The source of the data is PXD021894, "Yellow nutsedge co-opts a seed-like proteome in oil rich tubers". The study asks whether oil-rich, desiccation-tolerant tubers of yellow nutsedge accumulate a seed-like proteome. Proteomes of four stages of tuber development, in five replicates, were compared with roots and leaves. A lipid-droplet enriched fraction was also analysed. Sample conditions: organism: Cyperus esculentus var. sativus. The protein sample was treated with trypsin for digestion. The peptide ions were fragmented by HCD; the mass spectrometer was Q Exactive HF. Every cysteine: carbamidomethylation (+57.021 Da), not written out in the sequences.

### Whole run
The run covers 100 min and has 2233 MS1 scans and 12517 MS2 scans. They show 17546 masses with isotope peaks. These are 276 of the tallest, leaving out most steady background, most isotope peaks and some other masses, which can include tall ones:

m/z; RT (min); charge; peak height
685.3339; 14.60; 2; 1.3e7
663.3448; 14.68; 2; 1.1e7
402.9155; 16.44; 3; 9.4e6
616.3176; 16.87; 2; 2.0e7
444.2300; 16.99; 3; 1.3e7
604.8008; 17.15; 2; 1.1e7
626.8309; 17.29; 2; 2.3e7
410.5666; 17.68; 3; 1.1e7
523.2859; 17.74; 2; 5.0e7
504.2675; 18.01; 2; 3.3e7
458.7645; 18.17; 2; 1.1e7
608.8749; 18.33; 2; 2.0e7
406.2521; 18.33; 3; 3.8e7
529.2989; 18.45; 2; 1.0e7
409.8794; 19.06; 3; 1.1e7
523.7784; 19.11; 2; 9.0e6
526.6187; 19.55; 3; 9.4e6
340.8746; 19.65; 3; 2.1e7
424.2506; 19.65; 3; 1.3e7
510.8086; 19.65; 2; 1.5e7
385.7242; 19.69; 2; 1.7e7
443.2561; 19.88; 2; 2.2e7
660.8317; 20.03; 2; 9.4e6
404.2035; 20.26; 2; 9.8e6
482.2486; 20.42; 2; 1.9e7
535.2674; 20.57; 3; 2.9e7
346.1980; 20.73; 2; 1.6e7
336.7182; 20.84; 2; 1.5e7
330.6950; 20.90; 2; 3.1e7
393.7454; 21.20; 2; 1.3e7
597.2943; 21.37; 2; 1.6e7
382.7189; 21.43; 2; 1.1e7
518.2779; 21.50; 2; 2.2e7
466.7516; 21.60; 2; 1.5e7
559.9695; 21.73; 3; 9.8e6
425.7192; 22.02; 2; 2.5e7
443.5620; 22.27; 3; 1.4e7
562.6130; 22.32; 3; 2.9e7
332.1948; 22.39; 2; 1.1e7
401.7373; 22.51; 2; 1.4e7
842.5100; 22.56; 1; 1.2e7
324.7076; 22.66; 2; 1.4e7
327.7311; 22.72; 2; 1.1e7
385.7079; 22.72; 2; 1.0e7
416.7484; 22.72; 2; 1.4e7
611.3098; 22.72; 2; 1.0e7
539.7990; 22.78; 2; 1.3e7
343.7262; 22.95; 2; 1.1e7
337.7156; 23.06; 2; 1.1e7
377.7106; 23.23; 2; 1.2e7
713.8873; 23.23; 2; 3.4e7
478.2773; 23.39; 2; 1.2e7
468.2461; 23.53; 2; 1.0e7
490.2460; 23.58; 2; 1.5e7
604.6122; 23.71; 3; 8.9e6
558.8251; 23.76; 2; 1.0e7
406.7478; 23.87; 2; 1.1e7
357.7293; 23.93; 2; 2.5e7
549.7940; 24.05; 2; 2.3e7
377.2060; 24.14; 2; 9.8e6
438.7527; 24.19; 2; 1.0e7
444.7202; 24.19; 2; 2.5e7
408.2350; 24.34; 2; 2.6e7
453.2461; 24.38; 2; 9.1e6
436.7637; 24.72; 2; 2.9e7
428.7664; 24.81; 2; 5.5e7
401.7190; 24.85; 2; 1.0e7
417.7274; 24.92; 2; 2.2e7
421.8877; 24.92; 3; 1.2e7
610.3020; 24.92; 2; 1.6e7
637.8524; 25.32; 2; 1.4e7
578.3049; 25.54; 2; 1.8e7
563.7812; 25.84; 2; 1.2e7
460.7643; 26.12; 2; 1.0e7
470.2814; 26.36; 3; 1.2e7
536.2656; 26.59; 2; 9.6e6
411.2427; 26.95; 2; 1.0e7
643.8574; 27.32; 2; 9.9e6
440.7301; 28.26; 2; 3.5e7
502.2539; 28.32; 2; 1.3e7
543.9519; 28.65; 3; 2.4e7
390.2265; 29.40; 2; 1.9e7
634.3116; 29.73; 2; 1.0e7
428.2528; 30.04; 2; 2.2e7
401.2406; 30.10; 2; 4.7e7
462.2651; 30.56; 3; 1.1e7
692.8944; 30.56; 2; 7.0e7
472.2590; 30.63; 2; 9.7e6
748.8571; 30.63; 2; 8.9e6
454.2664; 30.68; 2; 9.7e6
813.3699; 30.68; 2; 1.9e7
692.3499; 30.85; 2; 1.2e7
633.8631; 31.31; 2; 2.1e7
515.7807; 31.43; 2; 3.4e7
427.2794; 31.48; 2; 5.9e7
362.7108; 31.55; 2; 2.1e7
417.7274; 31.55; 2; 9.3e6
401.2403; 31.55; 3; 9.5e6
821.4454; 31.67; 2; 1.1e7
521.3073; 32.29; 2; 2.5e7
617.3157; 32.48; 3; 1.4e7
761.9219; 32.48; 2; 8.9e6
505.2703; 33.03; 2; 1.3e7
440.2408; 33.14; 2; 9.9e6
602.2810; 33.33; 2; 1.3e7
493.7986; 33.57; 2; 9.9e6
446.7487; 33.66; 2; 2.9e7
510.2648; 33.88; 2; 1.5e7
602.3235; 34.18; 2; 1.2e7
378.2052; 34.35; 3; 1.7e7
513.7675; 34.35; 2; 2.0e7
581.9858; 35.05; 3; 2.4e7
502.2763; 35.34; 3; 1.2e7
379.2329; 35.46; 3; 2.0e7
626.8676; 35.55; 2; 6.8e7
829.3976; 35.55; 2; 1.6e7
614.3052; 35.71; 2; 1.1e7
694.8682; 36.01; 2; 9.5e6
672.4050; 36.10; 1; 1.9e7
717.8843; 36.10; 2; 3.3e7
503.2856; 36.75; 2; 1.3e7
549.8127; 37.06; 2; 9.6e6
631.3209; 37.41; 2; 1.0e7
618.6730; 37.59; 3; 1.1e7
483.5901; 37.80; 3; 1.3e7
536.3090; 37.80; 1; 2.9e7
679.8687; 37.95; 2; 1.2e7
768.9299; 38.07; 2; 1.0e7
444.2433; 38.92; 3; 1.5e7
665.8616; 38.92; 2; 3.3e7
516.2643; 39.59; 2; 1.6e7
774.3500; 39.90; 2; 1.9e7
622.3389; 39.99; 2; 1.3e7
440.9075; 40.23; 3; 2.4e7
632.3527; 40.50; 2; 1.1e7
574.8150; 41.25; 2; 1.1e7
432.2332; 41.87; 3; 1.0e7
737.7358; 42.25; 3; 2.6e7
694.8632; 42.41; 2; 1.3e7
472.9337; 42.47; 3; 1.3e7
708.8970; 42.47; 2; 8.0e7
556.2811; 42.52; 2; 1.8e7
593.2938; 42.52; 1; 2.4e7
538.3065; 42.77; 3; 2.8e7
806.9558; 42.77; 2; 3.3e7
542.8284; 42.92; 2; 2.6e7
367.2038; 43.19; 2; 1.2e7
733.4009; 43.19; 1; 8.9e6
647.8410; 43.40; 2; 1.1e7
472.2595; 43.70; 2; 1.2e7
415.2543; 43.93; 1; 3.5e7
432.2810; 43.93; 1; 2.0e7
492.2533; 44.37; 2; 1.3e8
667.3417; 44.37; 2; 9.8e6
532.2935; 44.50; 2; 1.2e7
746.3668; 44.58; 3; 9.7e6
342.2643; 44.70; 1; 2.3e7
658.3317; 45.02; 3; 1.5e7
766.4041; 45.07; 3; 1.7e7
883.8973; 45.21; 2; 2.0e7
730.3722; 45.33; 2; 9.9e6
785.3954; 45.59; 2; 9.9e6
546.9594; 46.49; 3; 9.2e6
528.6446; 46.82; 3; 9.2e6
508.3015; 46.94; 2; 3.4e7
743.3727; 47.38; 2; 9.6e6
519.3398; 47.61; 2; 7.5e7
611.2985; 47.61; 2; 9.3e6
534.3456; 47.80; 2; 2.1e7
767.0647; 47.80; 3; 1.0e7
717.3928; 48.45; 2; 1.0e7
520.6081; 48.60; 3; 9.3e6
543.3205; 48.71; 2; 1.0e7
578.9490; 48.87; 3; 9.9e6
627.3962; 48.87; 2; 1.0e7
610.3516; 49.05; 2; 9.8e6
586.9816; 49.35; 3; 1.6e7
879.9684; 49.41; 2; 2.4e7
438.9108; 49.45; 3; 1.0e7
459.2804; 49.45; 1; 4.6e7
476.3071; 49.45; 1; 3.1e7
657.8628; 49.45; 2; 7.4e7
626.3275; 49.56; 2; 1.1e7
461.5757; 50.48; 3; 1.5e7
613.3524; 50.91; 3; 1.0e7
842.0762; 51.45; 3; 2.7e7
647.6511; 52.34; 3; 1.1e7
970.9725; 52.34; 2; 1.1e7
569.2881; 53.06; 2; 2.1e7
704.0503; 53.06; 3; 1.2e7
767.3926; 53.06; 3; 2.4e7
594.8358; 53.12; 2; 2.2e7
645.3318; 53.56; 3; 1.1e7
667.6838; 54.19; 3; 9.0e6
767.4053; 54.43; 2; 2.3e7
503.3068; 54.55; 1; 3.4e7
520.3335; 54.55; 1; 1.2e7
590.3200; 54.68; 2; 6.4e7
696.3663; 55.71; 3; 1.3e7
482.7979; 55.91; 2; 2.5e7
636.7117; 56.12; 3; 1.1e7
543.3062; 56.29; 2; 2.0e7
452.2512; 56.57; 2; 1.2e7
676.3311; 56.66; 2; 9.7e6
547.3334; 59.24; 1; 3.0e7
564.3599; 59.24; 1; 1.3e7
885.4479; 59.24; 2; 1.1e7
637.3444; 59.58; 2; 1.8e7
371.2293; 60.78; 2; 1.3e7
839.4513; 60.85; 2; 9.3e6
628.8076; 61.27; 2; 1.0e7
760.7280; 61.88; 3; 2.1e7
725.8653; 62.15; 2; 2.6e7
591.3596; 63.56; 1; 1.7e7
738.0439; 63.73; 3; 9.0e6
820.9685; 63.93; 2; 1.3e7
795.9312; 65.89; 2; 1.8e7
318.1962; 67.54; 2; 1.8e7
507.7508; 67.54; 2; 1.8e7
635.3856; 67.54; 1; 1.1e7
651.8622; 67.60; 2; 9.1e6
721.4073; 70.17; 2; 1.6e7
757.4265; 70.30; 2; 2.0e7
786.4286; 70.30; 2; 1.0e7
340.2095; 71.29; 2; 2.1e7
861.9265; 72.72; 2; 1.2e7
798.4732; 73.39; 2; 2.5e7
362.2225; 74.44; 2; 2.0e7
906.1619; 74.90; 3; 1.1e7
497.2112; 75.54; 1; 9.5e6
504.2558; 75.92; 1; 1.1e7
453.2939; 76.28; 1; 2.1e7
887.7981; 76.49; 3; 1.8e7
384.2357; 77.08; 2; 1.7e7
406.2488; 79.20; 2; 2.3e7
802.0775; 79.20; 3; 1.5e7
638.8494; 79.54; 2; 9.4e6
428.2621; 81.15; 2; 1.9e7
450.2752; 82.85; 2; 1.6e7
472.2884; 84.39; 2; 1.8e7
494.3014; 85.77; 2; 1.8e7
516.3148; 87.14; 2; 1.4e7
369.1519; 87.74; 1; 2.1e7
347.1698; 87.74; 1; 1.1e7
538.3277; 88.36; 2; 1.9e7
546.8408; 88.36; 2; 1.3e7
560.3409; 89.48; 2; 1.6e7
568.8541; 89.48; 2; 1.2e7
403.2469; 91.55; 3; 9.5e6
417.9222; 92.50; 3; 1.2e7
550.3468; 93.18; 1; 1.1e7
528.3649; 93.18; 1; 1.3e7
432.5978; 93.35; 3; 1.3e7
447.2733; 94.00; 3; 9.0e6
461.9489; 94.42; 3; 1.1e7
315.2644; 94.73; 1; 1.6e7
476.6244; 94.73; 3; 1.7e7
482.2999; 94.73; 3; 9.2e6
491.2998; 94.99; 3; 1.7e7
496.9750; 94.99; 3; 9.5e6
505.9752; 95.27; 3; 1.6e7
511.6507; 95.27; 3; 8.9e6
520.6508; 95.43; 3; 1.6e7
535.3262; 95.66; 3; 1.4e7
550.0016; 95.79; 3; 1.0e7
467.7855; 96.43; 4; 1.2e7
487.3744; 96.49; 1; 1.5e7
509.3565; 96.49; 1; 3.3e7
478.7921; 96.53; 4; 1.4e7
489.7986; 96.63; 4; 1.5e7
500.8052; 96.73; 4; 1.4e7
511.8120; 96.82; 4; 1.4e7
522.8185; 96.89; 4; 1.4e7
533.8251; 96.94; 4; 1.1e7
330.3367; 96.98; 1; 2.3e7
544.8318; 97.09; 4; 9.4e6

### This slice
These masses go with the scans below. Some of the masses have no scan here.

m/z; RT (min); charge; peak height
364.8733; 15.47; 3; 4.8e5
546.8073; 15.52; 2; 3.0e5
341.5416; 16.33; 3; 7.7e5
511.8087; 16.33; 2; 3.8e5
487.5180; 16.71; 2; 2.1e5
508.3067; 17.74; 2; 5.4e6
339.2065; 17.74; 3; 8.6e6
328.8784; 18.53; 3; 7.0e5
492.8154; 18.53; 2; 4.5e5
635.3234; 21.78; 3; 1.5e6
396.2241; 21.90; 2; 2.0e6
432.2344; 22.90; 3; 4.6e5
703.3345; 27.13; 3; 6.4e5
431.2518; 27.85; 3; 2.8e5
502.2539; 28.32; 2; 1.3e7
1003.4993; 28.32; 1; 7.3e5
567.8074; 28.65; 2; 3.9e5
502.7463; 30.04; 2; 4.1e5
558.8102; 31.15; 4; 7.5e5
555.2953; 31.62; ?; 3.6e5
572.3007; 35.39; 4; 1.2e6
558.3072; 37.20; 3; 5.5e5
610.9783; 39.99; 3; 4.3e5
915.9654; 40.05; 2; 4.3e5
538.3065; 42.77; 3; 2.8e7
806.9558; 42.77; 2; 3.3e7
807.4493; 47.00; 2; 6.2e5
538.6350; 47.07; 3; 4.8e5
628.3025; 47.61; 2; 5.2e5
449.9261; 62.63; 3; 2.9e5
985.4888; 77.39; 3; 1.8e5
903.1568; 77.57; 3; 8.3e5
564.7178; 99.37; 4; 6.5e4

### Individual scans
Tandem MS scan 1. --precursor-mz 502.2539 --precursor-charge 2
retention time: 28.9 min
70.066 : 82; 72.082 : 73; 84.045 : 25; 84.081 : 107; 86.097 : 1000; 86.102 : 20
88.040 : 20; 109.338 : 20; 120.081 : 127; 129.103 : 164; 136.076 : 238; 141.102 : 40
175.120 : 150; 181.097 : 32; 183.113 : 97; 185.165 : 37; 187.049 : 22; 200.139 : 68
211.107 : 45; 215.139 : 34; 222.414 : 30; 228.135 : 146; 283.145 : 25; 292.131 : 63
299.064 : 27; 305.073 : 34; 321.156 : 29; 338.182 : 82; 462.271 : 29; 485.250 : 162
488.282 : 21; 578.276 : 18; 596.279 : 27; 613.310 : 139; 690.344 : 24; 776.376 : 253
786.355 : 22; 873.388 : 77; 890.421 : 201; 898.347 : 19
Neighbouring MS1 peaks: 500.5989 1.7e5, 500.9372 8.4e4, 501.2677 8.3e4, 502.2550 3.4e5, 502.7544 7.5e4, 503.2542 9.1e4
Potential peptides:
1. INYQFYR [high]
Identified fragments: {"Q-NH3 immonium": 84.045, "L/I immonium": 86.097, "F immonium": 120.081, "Y immonium": 136.076, "y1": 175.120, "a2": 200.139, "b2-NH3": 211.107, "b2": 228.135, "YQ internal": 292.131, "y2-NH3": 321.156, "y2": 338.182, "y3": 485.250, "y4-NH3": 596.279, "y4": 613.310, "y5": 776.376, "y6-NH3": 873.388, "y6": 890.421}

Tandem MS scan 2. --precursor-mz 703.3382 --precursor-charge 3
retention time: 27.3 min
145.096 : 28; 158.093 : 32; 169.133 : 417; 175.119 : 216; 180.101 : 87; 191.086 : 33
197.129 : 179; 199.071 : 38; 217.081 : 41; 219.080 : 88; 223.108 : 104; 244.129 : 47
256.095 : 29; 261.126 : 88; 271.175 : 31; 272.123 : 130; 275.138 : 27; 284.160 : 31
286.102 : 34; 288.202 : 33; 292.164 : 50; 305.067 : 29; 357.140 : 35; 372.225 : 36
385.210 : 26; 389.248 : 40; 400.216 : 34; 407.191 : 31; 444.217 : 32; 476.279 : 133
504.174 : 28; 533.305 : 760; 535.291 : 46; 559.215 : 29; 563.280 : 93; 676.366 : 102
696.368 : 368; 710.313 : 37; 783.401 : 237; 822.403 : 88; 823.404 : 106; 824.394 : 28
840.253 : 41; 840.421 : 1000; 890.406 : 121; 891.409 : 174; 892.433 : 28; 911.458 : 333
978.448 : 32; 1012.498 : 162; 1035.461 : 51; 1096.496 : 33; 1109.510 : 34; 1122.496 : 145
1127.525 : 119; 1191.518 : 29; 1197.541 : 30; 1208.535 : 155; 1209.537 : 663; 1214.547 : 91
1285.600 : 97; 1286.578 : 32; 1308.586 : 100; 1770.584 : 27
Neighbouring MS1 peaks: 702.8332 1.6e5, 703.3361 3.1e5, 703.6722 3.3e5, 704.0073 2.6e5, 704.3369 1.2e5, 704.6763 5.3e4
Potential peptides:
1. YKDGVIM[Oxidation]ASDTGASYGSTLR [fairly high]
2. YKDGVIM[Oxidation]ASDTAGSYGSTLR [very low]
Identified fragments for the leading candidate: {"y1-NH3": 158.093, "y1": 175.119, "M[Oxidation]A-CO internal": 191.086, "DT-H2O internal": 199.071, "DT internal": 217.081, "M[Oxidation]A internal": 219.080, "KD internal": 244.129, "IM[Oxidation] internal": 261.126, "y2-NH3": 271.175, "DGV internal": 272.123, "b2-NH3": 275.138, "y2": 288.202, "b2": 292.164, "y3-NH3": 372.225, "DGVI internal": 385.210, "y3": 389.248, "KDGV internal": 400.216, "b3": 407.191, "y4": 476.279, "y5": 533.305, "b5": 563.280, "b6": 676.366, "y6": 696.368, "y7": 783.401, "b7": 823.404, "y9": 911.458, "y10": 1012.498, "b10": 1096.496, "y11-H2O": 1109.510, "y11": 1127.525, "b11": 1197.541, "y12": 1214.547, "y13": 1285.600, "b13-NH3": 1308.586}

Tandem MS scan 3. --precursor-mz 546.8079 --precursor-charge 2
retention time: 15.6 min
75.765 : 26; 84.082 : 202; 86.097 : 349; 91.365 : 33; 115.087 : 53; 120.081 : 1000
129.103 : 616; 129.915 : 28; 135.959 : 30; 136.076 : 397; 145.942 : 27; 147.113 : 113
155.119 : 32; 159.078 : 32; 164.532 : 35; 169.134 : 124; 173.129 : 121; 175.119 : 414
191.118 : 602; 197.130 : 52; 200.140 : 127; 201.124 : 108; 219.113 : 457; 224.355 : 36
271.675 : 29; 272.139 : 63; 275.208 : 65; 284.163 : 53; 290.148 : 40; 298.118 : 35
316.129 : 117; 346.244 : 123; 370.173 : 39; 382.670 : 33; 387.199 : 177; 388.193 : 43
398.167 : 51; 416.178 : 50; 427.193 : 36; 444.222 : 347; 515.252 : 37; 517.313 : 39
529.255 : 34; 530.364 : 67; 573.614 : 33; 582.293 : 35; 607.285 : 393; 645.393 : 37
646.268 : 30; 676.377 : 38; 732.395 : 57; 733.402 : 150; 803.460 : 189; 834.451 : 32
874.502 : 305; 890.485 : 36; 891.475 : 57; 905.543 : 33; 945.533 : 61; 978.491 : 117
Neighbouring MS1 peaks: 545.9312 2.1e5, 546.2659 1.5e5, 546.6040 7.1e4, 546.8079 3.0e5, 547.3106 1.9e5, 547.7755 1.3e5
Potential peptides:
1. FAAGTDAIAKK [high]
Identified fragments: {"K-NH3 immonium": 84.082, "L/I immonium": 86.097, "F immonium": 120.081, "y1-H2O": 129.103, "y1": 147.113, "GT internal": 159.078, "a2": 191.118, "AK internal": 200.140, "b2": 219.113, "b3-H2O": 272.139, "y2": 275.208, "b3": 290.148, "y3": 346.244, "y5": 530.364, "y6": 645.393, "y8": 803.460, "y9": 874.502, "y10": 945.533}

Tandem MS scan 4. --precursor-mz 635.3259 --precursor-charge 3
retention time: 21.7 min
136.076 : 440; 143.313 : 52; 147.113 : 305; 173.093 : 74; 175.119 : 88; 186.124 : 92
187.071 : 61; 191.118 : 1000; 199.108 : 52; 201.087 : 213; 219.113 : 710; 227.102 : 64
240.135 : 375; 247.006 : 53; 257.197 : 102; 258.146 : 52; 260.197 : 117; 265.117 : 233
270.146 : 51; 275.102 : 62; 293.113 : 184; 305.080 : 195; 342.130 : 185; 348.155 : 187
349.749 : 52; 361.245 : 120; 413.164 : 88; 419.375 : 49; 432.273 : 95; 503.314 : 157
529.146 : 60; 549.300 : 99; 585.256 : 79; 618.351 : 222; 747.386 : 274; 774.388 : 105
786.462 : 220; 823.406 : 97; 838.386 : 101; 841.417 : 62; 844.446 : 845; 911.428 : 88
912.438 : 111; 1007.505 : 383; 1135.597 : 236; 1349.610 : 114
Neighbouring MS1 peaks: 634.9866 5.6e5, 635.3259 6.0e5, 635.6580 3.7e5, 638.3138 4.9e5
Potential peptides:
1. FAEYEKKYPEDAATLK selected as M+1 [high]
Identified fragments: {"Y immonium": 136.076, "y1": 147.113, "AT internal": 173.093, "DA internal": 187.071, "a2": 191.118, "PE-CO internal": 199.108, "AE internal": 201.087, "b2": 219.113, "PE internal": 227.102, "EK-H2O internal": 240.135, "KK internal": 257.197, "EK internal": 258.146, "y2": 260.197, "EY-CO internal": 265.117, "EY-H2O internal": 275.102, "EY internal": 293.113, "PED internal": 342.130, "b3": 348.155, "y3": 361.245, "PEDA internal": 413.164, "y5": 503.314, "YEKK internal": 549.300, "PEDAAT internal": 585.256, "y6": 618.351, "y7": 747.386, "y8": 844.446, "y9": 1007.505, "y10": 1135.597}

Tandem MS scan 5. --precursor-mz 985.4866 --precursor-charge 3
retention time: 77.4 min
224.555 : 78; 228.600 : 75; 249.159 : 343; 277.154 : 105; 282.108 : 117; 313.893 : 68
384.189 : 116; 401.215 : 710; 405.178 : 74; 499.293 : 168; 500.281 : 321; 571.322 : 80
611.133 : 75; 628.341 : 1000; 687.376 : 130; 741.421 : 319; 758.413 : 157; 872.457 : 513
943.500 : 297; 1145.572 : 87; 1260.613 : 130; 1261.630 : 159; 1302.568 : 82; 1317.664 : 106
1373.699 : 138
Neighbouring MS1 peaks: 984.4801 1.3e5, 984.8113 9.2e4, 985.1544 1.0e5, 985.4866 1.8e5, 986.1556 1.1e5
Potential peptides:
1. YIPSNTFSYYDQVLDTTAMLGAVPER selected as M+3 [fairly high]
Identified fragments: {"a2": 249.159, "b2": 277.154, "y3-NH3": 384.189, "y3": 401.215, "TTAM internal": 405.178, "y4": 500.281, "y5": 571.322, "y6": 628.341, "y7": 741.421, "y8": 872.457, "y9": 943.500, "y12": 1260.613, "y13": 1373.699}

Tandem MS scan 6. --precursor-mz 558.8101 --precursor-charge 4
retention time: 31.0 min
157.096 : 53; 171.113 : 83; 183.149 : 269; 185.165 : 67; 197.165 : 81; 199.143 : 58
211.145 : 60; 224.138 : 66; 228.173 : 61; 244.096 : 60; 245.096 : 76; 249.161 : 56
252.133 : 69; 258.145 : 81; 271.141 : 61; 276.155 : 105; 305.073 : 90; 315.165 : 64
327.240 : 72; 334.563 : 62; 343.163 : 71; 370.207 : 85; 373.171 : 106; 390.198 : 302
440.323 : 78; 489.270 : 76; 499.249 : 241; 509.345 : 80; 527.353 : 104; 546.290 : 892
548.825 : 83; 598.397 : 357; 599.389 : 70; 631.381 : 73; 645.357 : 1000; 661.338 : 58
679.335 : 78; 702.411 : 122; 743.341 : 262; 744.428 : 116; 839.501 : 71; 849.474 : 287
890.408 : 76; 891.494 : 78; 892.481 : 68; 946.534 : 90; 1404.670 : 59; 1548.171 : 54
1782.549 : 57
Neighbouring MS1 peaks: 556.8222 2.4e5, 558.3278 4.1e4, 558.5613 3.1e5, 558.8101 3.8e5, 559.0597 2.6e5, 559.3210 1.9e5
Potential peptides:
1. KVVISAPSKDAPM[Oxidation]FVVGVNEK selected as M+1 [high]
Identified fragments: {"VG internal": 157.096, "VV internal": 199.143, "b2-NH3": 211.145, "b2": 228.173, "NE internal": 244.096, "PM[Oxidation] internal": 245.096, "y2-H2O": 258.145, "GVN internal": 271.141, "y2": 276.155, "KDA internal": 315.165, "b3": 327.240, "VNE internal": 343.163, "VGVN internal": 370.207, "y3-NH3": 373.171, "y3": 390.198, "b4": 440.323, "y4": 489.270, "PSKDA internal": 499.249, "b5-H2O": 509.345, "b5": 527.353, "y5": 546.290, "b11++": 548.825, "b6": 598.397, "y6": 645.357, "y12++": 661.338, "y7": 744.428, "y8": 891.494}

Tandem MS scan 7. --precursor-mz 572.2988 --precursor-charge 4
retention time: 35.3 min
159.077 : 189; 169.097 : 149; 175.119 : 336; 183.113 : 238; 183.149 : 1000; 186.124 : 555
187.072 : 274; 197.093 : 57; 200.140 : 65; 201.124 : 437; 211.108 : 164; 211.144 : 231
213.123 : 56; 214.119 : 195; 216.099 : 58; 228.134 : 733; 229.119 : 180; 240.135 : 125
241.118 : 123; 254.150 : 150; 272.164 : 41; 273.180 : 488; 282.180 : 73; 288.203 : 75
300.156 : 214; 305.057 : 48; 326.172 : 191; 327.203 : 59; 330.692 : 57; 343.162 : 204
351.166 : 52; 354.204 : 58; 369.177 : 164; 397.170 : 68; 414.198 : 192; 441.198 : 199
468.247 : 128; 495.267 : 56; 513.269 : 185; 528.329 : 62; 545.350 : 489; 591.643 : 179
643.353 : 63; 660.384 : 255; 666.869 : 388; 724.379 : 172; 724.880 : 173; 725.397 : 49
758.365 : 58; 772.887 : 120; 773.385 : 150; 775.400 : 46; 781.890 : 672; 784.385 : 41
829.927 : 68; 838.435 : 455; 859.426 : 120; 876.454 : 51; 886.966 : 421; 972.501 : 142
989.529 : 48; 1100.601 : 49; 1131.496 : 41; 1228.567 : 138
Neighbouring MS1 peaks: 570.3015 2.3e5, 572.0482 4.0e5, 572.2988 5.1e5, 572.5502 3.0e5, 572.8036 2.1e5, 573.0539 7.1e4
Potential peptides:
1. ADLNVPLDDSQKITDDTRIR selected as M+1 [high]
Identified fragments: {"a2": 159.077, "y1": 175.119, "PL-CO internal": 183.149, "NV-CO internal": 186.124, "b2": 187.072, "LN-CO internal": 200.140, "DL-CO internal": 201.124, "PL internal": 211.144, "NV internal": 214.119, "SQ internal": 216.099, "LN internal": 228.134, "DL internal": 229.119, "a3": 272.164, "y4++": 273.180, "y2": 288.203, "b3": 300.156, "PLD internal": 326.172, "LNV internal": 327.203, "y5++": 330.692, "DLN internal": 343.162, "b4-NH3": 397.170, "b4": 414.198, "PLDD internal": 441.198, "y8++": 495.267, "b5": 513.269, "y4-NH3": 528.329, "y4": 545.350, "y15+++": 591.643, "y5-NH3": 643.353, "y5": 660.384, "y11++": 666.869, "y12++": 724.379, "y12++ isotope": 724.880, "y6-NH3": 758.365, "y13-H2O++": 772.887, "y13-NH3++": 773.385, "y6": 775.400, "y13++": 781.890, "y14-NH3++": 829.927, "b8": 838.435, "y7-NH3": 859.426, "y7": 876.454, "y15++": 886.966, "y8-NH3": 972.501, "y8": 989.529, "y9-NH3": 1100.601}

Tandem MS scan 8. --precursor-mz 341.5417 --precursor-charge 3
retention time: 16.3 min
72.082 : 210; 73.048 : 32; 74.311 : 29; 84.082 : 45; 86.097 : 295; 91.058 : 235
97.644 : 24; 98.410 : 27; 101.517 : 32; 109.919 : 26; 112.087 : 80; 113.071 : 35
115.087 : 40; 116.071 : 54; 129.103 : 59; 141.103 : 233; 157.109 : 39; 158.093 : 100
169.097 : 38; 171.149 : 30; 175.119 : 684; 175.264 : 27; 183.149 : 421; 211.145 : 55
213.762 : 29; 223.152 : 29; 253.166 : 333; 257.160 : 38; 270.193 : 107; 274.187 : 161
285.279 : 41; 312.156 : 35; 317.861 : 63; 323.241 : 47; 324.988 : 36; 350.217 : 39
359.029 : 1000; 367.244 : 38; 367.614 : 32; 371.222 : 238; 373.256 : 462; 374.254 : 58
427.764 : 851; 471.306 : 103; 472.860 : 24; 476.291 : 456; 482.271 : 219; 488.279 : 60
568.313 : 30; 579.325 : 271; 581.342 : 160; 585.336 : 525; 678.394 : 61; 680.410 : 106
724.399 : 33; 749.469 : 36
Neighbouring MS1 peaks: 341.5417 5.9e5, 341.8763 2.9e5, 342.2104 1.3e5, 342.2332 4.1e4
Potential peptides:
1. APLRPDVVR [high]
Identified fragments: {"V immonium": 72.082, "L/I immonium": 86.097, "R-NH3 immonium": 112.087, "a2": 141.103, "y1-H2O": 157.109, "y1-NH3": 158.093, "b2": 169.097, "y1": 175.119, "PL-CO internal": 183.149, "PL internal": 211.145, "y2-NH3": 257.160, "LR internal": 270.193, "y2": 274.187, "PDV internal": 312.156, "y8+++": 317.861, "PLR internal": 367.244, "y6++": 371.222, "y3": 373.256, "y7++": 427.764, "y8++": 476.291, "LRPD internal": 482.271, "y4": 488.279, "y5-NH3": 568.313, "PLRPD internal": 579.325, "y5": 585.336, "PLRPDV internal": 678.394}

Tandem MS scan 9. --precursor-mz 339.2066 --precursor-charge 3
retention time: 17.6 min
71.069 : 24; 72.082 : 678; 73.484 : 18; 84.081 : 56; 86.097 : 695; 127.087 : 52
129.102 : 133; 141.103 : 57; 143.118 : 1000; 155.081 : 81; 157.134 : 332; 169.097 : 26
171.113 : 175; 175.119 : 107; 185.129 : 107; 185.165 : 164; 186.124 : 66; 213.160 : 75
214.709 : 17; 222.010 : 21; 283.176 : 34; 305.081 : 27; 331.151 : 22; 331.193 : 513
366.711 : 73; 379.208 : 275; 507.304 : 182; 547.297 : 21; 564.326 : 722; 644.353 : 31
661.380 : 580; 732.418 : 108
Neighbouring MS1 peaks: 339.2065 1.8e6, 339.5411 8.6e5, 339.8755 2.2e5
Potential peptides:
1. AVIAPGKGFR [high]
Identified fragments: {"V immonium": 72.082, "K-NH3 immonium": 84.081, "L/I immonium": 86.097, "PG-CO internal": 127.087, "AP-CO internal": 141.103, "a2": 143.118, "PG internal": 155.081, "IA-CO internal": 157.134, "AP internal": 169.097, "b2": 171.113, "y1": 175.119, "IA internal": 185.129, "VI-CO internal": 185.165, "GK internal": 186.124, "VI internal": 213.160, "PGK internal": 283.176, "y6++": 331.193, "y7++": 366.711, "y3": 379.208, "y4": 507.304, "y5-NH3": 547.297, "y5": 564.326, "y6-NH3": 644.353, "y6": 661.380, "y7": 732.418}

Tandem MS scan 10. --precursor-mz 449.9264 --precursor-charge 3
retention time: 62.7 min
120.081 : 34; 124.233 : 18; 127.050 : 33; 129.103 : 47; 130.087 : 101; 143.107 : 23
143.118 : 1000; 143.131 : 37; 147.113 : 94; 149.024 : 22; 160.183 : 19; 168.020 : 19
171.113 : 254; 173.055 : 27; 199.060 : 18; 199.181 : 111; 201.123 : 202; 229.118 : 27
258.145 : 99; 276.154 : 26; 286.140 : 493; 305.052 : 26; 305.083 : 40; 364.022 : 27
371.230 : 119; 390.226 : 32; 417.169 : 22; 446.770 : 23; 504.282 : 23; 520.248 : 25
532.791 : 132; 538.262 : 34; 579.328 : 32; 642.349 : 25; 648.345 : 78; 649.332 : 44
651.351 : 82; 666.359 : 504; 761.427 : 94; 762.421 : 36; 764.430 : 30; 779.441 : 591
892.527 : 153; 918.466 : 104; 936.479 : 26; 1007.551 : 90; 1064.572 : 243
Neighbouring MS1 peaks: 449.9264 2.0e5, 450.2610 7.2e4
Potential peptides:
1. GLIGDIISRFEK [high]
Identified fragments: {"F immonium": 120.081, "y1-H2O": 129.103, "y1-NH3": 130.087, "a2": 143.118, "y1": 147.113, "b2": 171.113, "GD internal": 173.055, "IS internal": 201.123, "DI internal": 229.118, "y2-H2O": 258.145, "y2": 276.154, "IGD internal": 286.140, "y6++": 390.226, "y7++": 446.770, "y8++": 504.282, "y9++": 532.791, "y4": 579.328, "y5-H2O": 648.345, "y5-NH3": 649.332, "y5": 666.359, "y6-H2O": 761.427, "y6-NH3": 762.421, "y6": 779.441, "y7": 892.527, "y8": 1007.551, "y9": 1064.572}

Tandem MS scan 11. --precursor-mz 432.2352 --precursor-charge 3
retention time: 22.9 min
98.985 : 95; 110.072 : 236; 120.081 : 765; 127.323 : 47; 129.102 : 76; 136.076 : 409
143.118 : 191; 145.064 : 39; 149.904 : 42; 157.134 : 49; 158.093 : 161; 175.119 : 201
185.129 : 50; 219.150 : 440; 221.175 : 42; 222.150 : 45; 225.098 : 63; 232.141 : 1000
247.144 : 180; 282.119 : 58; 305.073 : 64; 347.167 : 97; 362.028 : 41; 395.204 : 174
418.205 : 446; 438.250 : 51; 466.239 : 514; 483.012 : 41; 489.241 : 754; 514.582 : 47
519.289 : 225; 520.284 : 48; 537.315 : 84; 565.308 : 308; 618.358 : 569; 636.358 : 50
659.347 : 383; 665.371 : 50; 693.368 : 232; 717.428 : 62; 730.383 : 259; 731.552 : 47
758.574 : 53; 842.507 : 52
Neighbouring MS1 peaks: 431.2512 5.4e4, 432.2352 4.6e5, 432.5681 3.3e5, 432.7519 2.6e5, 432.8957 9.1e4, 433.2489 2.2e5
Potential peptides:
1. HSGLAVAGLAADGR [high]
Identified fragments: {"H immonium": 110.072, "LA-CO internal": 157.134, "y1-NH3": 158.093, "y1": 175.119, "LA internal": 185.129, "b2": 225.098, "y2": 232.141, "b3": 282.119, "y3": 347.167, "b4": 395.204, "y4": 418.205, "b5": 466.239, "y5": 489.241, "a6": 537.315, "b6": 565.308, "y7": 659.347, "a8": 665.371, "b8": 693.368, "y8": 730.383}

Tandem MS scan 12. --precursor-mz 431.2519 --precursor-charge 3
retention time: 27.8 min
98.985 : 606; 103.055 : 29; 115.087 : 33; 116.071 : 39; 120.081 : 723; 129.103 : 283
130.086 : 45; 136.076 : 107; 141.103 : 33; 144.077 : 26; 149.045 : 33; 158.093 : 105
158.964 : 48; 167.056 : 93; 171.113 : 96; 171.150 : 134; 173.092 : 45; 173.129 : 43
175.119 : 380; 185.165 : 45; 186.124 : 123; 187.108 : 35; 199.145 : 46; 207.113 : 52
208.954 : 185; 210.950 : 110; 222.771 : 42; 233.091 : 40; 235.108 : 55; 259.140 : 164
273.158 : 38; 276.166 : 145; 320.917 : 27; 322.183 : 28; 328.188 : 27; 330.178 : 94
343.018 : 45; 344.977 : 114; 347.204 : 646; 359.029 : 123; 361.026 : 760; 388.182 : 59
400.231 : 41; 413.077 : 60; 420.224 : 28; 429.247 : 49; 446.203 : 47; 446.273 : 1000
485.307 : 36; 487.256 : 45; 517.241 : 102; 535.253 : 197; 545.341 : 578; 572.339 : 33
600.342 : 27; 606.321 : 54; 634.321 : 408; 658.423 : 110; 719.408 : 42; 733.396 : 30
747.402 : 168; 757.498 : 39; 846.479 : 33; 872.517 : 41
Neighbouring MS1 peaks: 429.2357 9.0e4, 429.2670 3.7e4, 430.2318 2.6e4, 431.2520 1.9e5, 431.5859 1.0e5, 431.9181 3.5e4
Potential peptides:
1. FSGKDVVIVATR [medium]
2. FSGKDVVLVATR [very low]
Identified fragments for the leading candidate: {"F immonium": 120.081, "y1-NH3": 158.093, "VA internal": 171.113, "VV-CO internal": 171.150, "AT internal": 173.092, "y1": 175.119, "GK internal": 186.124, "VV internal": 199.145, "a2": 207.113, "b2": 235.108, "y2-NH3": 259.140, "SGK internal": 273.158, "y2": 276.166, "y3-NH3": 330.178, "y3": 347.204, "SGKD internal": 388.182, "b4": 420.224, "y4-NH3": 429.247, "y4": 446.273, "b5-H2O": 517.241, "b5": 535.253, "a6": 606.321, "b6": 634.321, "y6": 658.423, "b7": 733.396, "y7": 757.498, "b8": 846.479, "y8": 872.517}

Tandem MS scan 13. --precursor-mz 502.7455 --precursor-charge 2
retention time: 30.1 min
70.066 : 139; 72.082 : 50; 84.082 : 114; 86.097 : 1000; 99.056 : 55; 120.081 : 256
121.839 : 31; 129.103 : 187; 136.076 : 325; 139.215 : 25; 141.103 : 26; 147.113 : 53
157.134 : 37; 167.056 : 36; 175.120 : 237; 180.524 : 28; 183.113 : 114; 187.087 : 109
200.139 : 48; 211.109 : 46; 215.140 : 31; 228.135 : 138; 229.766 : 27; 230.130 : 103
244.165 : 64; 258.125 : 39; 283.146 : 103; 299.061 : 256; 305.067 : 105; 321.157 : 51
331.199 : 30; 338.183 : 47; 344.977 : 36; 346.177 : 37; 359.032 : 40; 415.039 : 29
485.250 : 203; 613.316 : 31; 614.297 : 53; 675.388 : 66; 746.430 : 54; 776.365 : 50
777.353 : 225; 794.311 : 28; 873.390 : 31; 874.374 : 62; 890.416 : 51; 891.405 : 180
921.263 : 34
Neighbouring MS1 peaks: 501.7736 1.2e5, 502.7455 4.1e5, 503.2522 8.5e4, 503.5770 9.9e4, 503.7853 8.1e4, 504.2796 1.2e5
Against scan 1, the neutral mass is about 0.98 Da heavier. Recurring here: scan 1's b2, y1, y2 and y3. Shifted by that mass: scan 1's y4 to 614.297, y6 to 891.405.
Potential peptides:
1. INYQ[Deamidated]FYR [high]
Identified fragments: {"L/I immonium": 86.097, "F immonium": 120.081, "Y immonium": 136.076, "y1": 175.120, "a2": 200.139, "b2-NH3": 211.109, "b2": 228.135, "y2-NH3": 321.157, "y2": 338.183, "y3": 485.250, "y4": 614.297, "y6-NH3": 874.374, "y6": 891.405}

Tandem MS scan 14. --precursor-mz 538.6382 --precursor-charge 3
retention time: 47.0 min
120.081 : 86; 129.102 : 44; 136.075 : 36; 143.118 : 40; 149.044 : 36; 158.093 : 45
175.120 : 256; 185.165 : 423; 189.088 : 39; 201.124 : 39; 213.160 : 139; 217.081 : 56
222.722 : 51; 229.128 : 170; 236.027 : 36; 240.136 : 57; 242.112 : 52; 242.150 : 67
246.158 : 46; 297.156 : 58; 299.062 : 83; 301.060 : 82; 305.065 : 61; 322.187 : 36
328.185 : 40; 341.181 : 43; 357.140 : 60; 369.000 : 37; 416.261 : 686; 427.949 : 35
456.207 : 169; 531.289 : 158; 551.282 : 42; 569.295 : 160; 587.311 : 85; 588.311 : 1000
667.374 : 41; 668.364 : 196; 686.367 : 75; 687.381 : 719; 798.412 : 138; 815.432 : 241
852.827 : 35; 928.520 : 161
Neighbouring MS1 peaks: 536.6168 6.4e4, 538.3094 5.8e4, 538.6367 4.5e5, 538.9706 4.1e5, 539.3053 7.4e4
Potential peptides:
1. IVN[Deamidated]TGTVLQVGDGIAR [high]
Identified fragments: {"y1-NH3": 158.093, "y1": 175.120, "a2": 185.165, "N[Deamidated]T-CO internal": 189.088, "TV internal": 201.124, "b2": 213.160, "N[Deamidated]T internal": 217.081, "y2-NH3": 229.128, "LQ internal": 242.150, "y2": 246.158, "b3": 328.185, "y4": 416.261, "y5": 531.289, "b6-H2O": 569.295, "b6": 587.311, "y6": 588.311, "b7-H2O": 668.364, "b7": 686.367, "y7": 687.381, "y8-NH3": 798.412, "y8": 815.432, "y9": 928.520}

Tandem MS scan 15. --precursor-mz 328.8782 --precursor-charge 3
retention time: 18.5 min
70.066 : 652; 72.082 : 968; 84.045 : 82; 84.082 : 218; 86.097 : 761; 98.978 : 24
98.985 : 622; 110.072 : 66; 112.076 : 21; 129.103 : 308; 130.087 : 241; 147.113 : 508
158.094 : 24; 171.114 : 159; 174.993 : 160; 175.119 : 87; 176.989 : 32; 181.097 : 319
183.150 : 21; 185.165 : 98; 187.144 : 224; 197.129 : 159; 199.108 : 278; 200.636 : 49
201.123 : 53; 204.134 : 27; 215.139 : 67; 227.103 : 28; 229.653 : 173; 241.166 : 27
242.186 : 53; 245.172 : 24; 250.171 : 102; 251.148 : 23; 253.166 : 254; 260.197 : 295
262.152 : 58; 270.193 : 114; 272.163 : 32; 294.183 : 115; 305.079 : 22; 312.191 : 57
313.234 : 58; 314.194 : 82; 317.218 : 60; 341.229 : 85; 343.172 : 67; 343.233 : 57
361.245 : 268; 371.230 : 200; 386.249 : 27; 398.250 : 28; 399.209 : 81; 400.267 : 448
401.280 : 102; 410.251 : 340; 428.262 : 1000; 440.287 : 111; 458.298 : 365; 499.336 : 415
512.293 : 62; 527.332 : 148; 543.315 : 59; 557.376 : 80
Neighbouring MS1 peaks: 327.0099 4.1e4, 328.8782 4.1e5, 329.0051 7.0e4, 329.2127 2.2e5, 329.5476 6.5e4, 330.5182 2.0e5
Potential peptides:
1. IRASVPTIK [high]
Identified fragments: {"P immonium": 70.066, "V immonium": 72.082, "K-NH3 immonium": 84.082, "L/I immonium": 86.097, "y1-H2O": 129.103, "y1-NH3": 130.087, "y1": 147.113, "PT-CO internal": 171.114, "PT-H2O internal": 181.097, "TI-CO internal": 187.144, "VP internal": 197.129, "PT internal": 199.108, "TI internal": 215.139, "y4++": 229.653, "y2-H2O": 242.186, "b2-NH3": 253.166, "y2": 260.197, "b2": 270.193, "PTI-H2O internal": 294.183, "PTI internal": 312.191, "a3": 313.234, "b3": 341.229, "y3-H2O": 343.233, "y3": 361.245, "a4": 400.267, "b4-H2O": 410.251, "b4": 428.262, "y4-H2O": 440.287, "y4": 458.298, "a5": 499.336, "b5": 527.332}

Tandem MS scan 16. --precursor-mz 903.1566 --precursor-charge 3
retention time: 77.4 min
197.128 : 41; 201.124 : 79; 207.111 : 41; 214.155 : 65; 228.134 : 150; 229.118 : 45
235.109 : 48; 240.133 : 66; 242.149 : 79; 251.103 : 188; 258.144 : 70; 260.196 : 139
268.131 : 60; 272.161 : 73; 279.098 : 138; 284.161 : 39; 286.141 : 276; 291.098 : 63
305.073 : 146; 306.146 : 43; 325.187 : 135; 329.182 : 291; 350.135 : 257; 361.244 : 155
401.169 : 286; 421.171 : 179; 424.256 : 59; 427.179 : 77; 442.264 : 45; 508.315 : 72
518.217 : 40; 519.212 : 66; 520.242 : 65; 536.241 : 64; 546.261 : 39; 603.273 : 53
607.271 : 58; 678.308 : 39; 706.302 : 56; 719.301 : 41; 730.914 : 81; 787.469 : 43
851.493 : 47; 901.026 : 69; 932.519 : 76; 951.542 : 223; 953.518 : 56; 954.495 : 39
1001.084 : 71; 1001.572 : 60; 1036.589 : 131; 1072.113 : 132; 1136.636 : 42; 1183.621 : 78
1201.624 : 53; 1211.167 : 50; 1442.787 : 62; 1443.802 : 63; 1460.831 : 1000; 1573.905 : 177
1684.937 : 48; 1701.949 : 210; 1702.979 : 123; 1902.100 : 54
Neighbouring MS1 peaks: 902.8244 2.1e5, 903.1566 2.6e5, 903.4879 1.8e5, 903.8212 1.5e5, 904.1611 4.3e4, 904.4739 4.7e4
Potential peptides:
1. DGIDYAAVTVQLPGGERVPFLFTIK selected as M+1 [high]
Identified fragments: {"VP internal": 197.128, "VT internal": 201.124, "QL-CO internal": 214.155, "VQ internal": 228.134, "ID internal": 229.118, "YA internal": 235.109, "QL internal": 242.149, "DY-CO internal": 251.103, "a3": 258.144, "y2": 260.196, "b3-H2O": 268.131, "AVT internal": 272.161, "DY internal": 279.098, "b3": 286.141, "YAA internal": 306.146, "LPGG internal": 325.187, "TVQ internal": 329.182, "DYA internal": 350.135, "y3": 361.244, "b4": 401.169, "DYAA internal": 421.171, "y7-H2O++": 424.256, "TVQL internal": 442.264, "y4": 508.315, "a7": 678.308, "b7": 706.302, "y13++": 730.914, "y14++": 787.469, "y15++": 851.493, "y16++": 901.026, "y17++": 951.542, "y18++": 1001.084, "y19++": 1036.589, "y20++": 1072.113, "y22++": 1211.167, "y13-H2O": 1442.787, "y13-NH3": 1443.802, "y13": 1460.831, "y14": 1573.905, "y15-NH3": 1684.937, "y15": 1701.949, "y17": 1902.100}

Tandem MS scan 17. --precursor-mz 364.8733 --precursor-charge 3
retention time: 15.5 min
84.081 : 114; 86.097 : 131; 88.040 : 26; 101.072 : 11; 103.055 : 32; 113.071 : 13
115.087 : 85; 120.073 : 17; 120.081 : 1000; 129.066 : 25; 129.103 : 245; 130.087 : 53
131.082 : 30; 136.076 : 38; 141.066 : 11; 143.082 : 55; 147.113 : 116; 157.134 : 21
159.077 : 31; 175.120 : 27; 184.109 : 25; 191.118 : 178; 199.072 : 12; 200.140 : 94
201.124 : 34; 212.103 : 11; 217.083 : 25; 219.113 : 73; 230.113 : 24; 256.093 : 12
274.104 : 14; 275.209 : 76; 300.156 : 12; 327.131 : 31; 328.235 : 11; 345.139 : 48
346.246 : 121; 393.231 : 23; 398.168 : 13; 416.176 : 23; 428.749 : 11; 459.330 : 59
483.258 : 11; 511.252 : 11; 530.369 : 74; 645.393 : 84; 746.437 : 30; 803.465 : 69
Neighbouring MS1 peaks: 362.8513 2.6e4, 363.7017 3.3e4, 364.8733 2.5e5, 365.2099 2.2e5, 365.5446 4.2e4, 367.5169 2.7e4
Same neutral mass as scan 3, in a different charge state and at about the same time. Shared peaks include scan 3's b2, y1, y2, y3, y5, y6 and y8.
Potential peptides:
1. FAAGTDAIAKK [high]
Identified fragments: {"K-NH3 immonium": 84.081, "L/I immonium": 86.097, "D immonium": 88.040, "AG-CO internal": 101.072, "AA-CO internal": 115.087, "F immonium": 120.081, "AG internal": 129.066, "y1-H2O": 129.103, "y1-NH3": 130.087, "GT-CO internal": 131.082, "GT-H2O internal": 141.066, "AA internal": 143.082, "y1": 147.113, "GT internal": 159.077, "a2": 191.118, "TD-H2O internal": 199.072, "AK internal": 200.140, "AGT-H2O internal": 212.103, "TD internal": 217.083, "b2": 219.113, "AGT internal": 230.113, "GTD-H2O internal": 256.093, "GTD internal": 274.104, "y2": 275.209, "DAI internal": 300.156, "y3-H2O": 328.235, "AGTD internal": 345.139, "y3": 346.246, "y8-H2O++": 393.231, "y9-H2O++": 428.749, "y4": 459.330, "y5": 530.369, "y6": 645.393, "y7": 746.437, "y8": 803.465}

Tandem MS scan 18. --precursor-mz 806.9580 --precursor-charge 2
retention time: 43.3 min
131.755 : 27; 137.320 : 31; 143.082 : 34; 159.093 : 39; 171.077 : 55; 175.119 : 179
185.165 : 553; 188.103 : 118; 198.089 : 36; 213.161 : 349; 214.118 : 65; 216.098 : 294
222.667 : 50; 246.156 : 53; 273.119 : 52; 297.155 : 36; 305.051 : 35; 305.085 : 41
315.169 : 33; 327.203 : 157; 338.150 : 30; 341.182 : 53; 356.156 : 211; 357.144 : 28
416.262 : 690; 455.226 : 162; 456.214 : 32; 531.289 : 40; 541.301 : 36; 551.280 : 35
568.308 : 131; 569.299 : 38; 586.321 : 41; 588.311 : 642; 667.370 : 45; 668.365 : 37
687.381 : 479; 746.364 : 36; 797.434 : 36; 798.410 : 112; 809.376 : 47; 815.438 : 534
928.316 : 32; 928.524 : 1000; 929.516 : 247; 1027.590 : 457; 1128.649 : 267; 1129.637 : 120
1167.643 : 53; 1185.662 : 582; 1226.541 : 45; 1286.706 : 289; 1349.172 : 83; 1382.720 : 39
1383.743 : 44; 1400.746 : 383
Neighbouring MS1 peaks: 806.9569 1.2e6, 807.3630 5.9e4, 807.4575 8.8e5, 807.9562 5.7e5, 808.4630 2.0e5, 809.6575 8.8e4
Relative to scan 14, this peptide measures about 0.99 Da lighter. Shared peaks include that scan's y1, y2, y4, y5, y6, y7, y8 and y9. Moved by the same mass: scan 14's b6 to 586.321.
Potential peptides:
1. IVNTGTVLQVGDGIAR [high]
Identified fragments: {"y1": 175.119, "a2": 185.165, "NT-CO internal": 188.103, "NT-H2O internal": 198.089, "b2": 213.161, "VN internal": 214.118, "NT internal": 216.098, "y2": 246.156, "NTG internal": 273.119, "VNT-H2O internal": 297.155, "VNT internal": 315.169, "b3": 327.203, "y4": 416.262, "y5": 531.289, "b6-H2O": 568.308, "b6-NH3": 569.299, "b6": 586.321, "y6": 588.311, "b7-NH3": 668.365, "y7": 687.381, "y8-H2O": 797.434, "y8-NH3": 798.410, "y8": 815.438, "y9": 928.524, "y10": 1027.590, "y11": 1128.649, "y12-H2O": 1167.643, "y12": 1185.662, "y13": 1286.706, "y14": 1400.746}

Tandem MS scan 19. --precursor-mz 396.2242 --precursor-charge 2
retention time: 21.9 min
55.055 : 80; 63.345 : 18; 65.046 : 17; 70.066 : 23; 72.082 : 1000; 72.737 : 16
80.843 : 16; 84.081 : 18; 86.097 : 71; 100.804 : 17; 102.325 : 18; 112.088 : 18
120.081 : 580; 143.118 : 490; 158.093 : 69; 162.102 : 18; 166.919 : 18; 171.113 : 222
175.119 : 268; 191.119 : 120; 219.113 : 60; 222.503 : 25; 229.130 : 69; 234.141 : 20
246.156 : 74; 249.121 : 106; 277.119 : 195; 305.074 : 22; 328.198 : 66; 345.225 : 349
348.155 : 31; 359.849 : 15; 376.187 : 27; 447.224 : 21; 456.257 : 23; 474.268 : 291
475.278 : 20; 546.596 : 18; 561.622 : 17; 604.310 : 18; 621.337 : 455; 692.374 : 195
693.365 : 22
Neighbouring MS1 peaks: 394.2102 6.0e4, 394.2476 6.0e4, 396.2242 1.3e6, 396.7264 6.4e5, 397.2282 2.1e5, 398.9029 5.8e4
Potential peptides:
1. VAFEVAR [high]
Identified fragments: {"V immonium": 72.082, "R-NH3 immonium": 112.088, "F immonium": 120.081, "a2": 143.118, "y1-NH3": 158.093, "b2": 171.113, "y1": 175.119, "AF-CO internal": 191.119, "AF internal": 219.113, "y2-NH3": 229.130, "y2": 246.156, "FE-CO internal": 249.121, "FE internal": 277.119, "y3-NH3": 328.198, "y3": 345.225, "AFE internal": 348.155, "FEV internal": 376.187, "b4": 447.224, "y4-H2O": 456.257, "y4": 474.268, "y5-NH3": 604.310, "y5": 621.337, "y6": 692.374}

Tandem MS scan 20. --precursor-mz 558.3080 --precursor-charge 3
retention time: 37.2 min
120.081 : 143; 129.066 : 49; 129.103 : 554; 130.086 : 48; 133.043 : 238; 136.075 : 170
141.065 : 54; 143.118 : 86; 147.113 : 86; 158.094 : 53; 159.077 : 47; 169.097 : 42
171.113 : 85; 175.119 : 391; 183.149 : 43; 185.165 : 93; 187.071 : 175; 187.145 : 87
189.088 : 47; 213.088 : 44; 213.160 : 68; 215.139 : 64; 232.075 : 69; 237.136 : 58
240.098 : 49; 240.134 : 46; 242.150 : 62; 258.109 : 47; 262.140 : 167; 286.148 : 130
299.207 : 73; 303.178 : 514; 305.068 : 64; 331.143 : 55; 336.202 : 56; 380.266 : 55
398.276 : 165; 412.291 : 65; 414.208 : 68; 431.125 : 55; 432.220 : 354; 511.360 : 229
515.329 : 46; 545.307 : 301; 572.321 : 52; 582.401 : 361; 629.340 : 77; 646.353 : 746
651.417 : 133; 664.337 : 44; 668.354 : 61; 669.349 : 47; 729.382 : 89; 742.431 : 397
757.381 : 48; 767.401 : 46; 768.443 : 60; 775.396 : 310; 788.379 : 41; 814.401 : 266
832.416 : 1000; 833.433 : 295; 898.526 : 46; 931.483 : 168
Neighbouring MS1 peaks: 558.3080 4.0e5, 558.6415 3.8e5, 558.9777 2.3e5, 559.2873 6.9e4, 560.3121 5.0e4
Potential peptides:
1. GLKVIACVGETLEQR [high]
Identified fragments: {"C(cam) immonium": 133.043, "a2": 143.118, "y1-NH3": 158.094, "GE-CO internal": 159.077, "b2": 171.113, "y1": 175.119, "VI-CO internal": 185.165, "GE internal": 187.071, "TL-CO internal": 187.145, "VI internal": 213.160, "TL internal": 215.139, "AC internal": 232.075, "EQ-H2O internal": 240.098, "EQ internal": 258.109, "y2-NH3": 286.148, "b3": 299.207, "y2": 303.178, "ACV internal": 331.143, "b4-H2O": 380.266, "b4": 398.276, "KVIA internal": 412.291, "y3-H2O": 414.208, "y3": 432.220, "b5": 511.360, "y4": 545.307, "b6": 582.401, "y5": 646.353, "b7": 742.431, "y6-H2O": 757.381, "y6": 775.396, "y7-H2O": 814.401, "y7": 832.416, "b9": 898.526, "y8": 931.483}

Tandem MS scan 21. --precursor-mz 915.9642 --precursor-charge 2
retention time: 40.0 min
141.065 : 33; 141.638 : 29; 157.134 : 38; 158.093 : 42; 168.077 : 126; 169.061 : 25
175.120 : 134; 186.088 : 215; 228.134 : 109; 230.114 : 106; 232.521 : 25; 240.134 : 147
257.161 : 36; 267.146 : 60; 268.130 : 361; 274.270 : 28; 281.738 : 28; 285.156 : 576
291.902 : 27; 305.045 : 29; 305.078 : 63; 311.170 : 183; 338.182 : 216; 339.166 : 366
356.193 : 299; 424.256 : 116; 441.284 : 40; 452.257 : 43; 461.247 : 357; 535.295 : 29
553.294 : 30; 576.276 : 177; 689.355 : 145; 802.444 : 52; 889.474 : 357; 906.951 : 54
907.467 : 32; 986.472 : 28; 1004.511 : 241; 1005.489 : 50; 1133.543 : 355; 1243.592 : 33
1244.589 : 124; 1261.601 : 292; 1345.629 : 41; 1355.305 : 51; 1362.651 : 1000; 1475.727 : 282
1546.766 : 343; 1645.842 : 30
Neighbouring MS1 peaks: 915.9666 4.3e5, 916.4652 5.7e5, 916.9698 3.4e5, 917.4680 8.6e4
Potential peptides:
1. QGVAITQEN[Deamidated]SLLDNTAR [high]
Identified fragments: {"a2": 158.093, "b2-H2O": 168.077, "b2-NH3": 169.061, "y1": 175.120, "b2": 186.088, "GVA internal": 228.134, "TQ internal": 230.114, "a3": 257.161, "b3-H2O": 267.146, "b3-NH3": 268.130, "b3": 285.156, "b4-H2O": 338.182, "b4-NH3": 339.166, "b4": 356.193, "y4": 461.247, "b6-NH3": 553.294, "y5": 576.276, "y6": 689.355, "y7": 802.444, "y8": 889.474, "precursor-H2O++": 906.951, "y9": 1004.511, "y10": 1133.543, "y11-H2O": 1243.592, "y11-NH3": 1244.589, "y11": 1261.601, "y12-NH3": 1345.629, "y12": 1362.651, "y13": 1475.727, "y14": 1546.766, "y15": 1645.842}

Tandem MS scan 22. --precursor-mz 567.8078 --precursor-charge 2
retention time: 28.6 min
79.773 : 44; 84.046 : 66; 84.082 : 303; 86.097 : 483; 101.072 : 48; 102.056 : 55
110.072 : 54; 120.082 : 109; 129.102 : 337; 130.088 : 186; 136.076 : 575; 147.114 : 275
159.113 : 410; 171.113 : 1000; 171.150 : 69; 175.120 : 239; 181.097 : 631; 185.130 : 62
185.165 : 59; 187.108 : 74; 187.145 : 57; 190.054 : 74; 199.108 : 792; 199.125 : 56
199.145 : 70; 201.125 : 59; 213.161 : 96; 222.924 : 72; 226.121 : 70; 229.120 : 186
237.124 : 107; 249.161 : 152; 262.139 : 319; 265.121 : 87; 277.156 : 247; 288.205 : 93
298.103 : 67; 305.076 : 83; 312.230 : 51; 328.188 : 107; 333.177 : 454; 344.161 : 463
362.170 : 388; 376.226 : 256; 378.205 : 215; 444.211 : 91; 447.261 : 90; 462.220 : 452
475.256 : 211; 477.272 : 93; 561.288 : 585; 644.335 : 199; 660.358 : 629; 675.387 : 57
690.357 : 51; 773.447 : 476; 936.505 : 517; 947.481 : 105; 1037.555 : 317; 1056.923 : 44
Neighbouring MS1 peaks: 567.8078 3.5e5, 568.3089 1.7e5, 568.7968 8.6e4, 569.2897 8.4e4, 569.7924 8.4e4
Potential peptides:
1. PTYLVVEADK [high]
Identified fragments: {"E-H2O immonium": 84.046, "K-NH3 immonium": 84.082, "L/I immonium": 86.097, "E immonium": 102.056, "y1-H2O": 129.102, "y1-NH3": 130.088, "Y immonium": 136.076, "y1": 147.114, "a2": 171.113, "VV-CO internal": 171.150, "b2-H2O": 181.097, "LV-CO internal": 185.165, "b2": 199.108, "VV internal": 199.145, "VE-CO internal": 201.125, "LV internal": 213.161, "VE internal": 229.120, "TY-CO internal": 237.124, "YL-CO internal": 249.161, "y2": 262.139, "TY internal": 265.121, "YL internal": 277.156, "LVV internal": 312.230, "VVE internal": 328.188, "y3": 333.177, "b3-H2O": 344.161, "b3": 362.170, "YLV internal": 376.226, "TYL internal": 378.205, "y4-H2O": 444.211, "a4": 447.261, "y4": 462.220, "b4": 475.256, "TYLV internal": 477.272, "y5": 561.288, "y6": 660.358, "y7": 773.447, "y8": 936.505, "y9": 1037.555}

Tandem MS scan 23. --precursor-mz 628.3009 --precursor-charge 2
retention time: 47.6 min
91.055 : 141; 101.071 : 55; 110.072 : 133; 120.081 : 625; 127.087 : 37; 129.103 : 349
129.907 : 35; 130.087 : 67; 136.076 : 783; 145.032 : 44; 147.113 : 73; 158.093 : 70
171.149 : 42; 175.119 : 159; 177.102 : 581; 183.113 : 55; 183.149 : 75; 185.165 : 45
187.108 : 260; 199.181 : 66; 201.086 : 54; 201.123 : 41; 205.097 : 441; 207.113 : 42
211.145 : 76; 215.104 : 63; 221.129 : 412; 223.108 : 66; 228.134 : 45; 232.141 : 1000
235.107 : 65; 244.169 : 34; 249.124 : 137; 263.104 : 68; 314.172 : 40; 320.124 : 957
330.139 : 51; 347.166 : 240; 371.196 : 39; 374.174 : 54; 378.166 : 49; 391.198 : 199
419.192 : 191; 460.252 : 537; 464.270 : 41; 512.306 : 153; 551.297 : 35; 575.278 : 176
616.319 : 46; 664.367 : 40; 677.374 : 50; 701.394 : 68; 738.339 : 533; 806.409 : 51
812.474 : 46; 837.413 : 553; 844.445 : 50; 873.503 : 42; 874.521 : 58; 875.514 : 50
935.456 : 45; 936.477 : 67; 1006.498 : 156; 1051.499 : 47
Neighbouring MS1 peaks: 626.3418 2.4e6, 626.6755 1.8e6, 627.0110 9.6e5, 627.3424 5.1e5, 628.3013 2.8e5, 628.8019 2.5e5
Potential peptides:
1. GFDVVYDIN[Deamidated]GR [high]
Identified fragments: {"F immonium": 120.081, "Y immonium": 136.076, "y1-NH3": 158.093, "y1": 175.119, "a2": 177.102, "DV-CO internal": 187.108, "b2": 205.097, "DV internal": 215.104, "y2": 232.141, "FD-CO internal": 235.107, "FD internal": 263.104, "DVV internal": 314.172, "b3": 320.124, "y3-NH3": 330.139, "y3": 347.166, "VYD internal": 378.166, "a4": 391.198, "b4": 419.192, "y4": 460.252, "y5": 575.278, "y6": 738.339, "y7": 837.413, "y8": 936.477, "y9": 1051.499}

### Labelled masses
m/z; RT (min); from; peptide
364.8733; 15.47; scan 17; FAAGTDAIAKK
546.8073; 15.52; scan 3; FAAGTDAIAKK
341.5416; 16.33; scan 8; APLRPDVVR
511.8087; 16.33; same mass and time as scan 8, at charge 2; APLRPDVVR
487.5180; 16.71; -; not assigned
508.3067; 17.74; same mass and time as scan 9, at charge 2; AVIAPGKGFR
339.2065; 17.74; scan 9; AVIAPGKGFR
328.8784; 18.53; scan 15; IRASVPTIK
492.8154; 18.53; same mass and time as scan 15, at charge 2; IRASVPTIK
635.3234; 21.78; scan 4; FAEYEKKYPEDAATLK selected as M+1
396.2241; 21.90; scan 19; VAFEVAR
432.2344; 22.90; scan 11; HSGLAVAGLAADGR
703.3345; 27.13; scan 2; YKDGVIM[Oxidation]ASDTGASYGSTLR
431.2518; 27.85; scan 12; FSGKDVVIVATR (I or L uncertain)
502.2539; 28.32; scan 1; INYQFYR
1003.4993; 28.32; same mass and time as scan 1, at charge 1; INYQFYR
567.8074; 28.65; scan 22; PTYLVVEADK
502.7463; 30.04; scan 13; INYQ[Deamidated]FYR
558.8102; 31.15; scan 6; KVVISAPSKDAPM[Oxidation]FVVGVNEK selected as M+1
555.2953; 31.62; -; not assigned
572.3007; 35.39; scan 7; ADLNVPLDDSQKITDDTRIR selected as M+1
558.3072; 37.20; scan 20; GLKVIACVGETLEQR
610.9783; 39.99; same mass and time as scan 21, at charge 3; QGVAITQEN[Deamidated]SLLDNTAR
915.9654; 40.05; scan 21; QGVAITQEN[Deamidated]SLLDNTAR
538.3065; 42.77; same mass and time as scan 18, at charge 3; IVNTGTVLQVGDGIAR
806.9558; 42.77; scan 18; IVNTGTVLQVGDGIAR
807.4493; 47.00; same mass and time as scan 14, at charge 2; IVN[Deamidated]TGTVLQVGDGIAR
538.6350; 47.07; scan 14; IVN[Deamidated]TGTVLQVGDGIAR
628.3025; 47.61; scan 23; GFDVVYDIN[Deamidated]GR
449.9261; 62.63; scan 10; GLIGDIISRFEK
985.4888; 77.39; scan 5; YIPSNTFSYYDQVLDTTAMLGAVPER selected as M+3
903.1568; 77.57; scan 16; DGIDYAAVTVQLPGGERVPFLFTIK selected as M+1
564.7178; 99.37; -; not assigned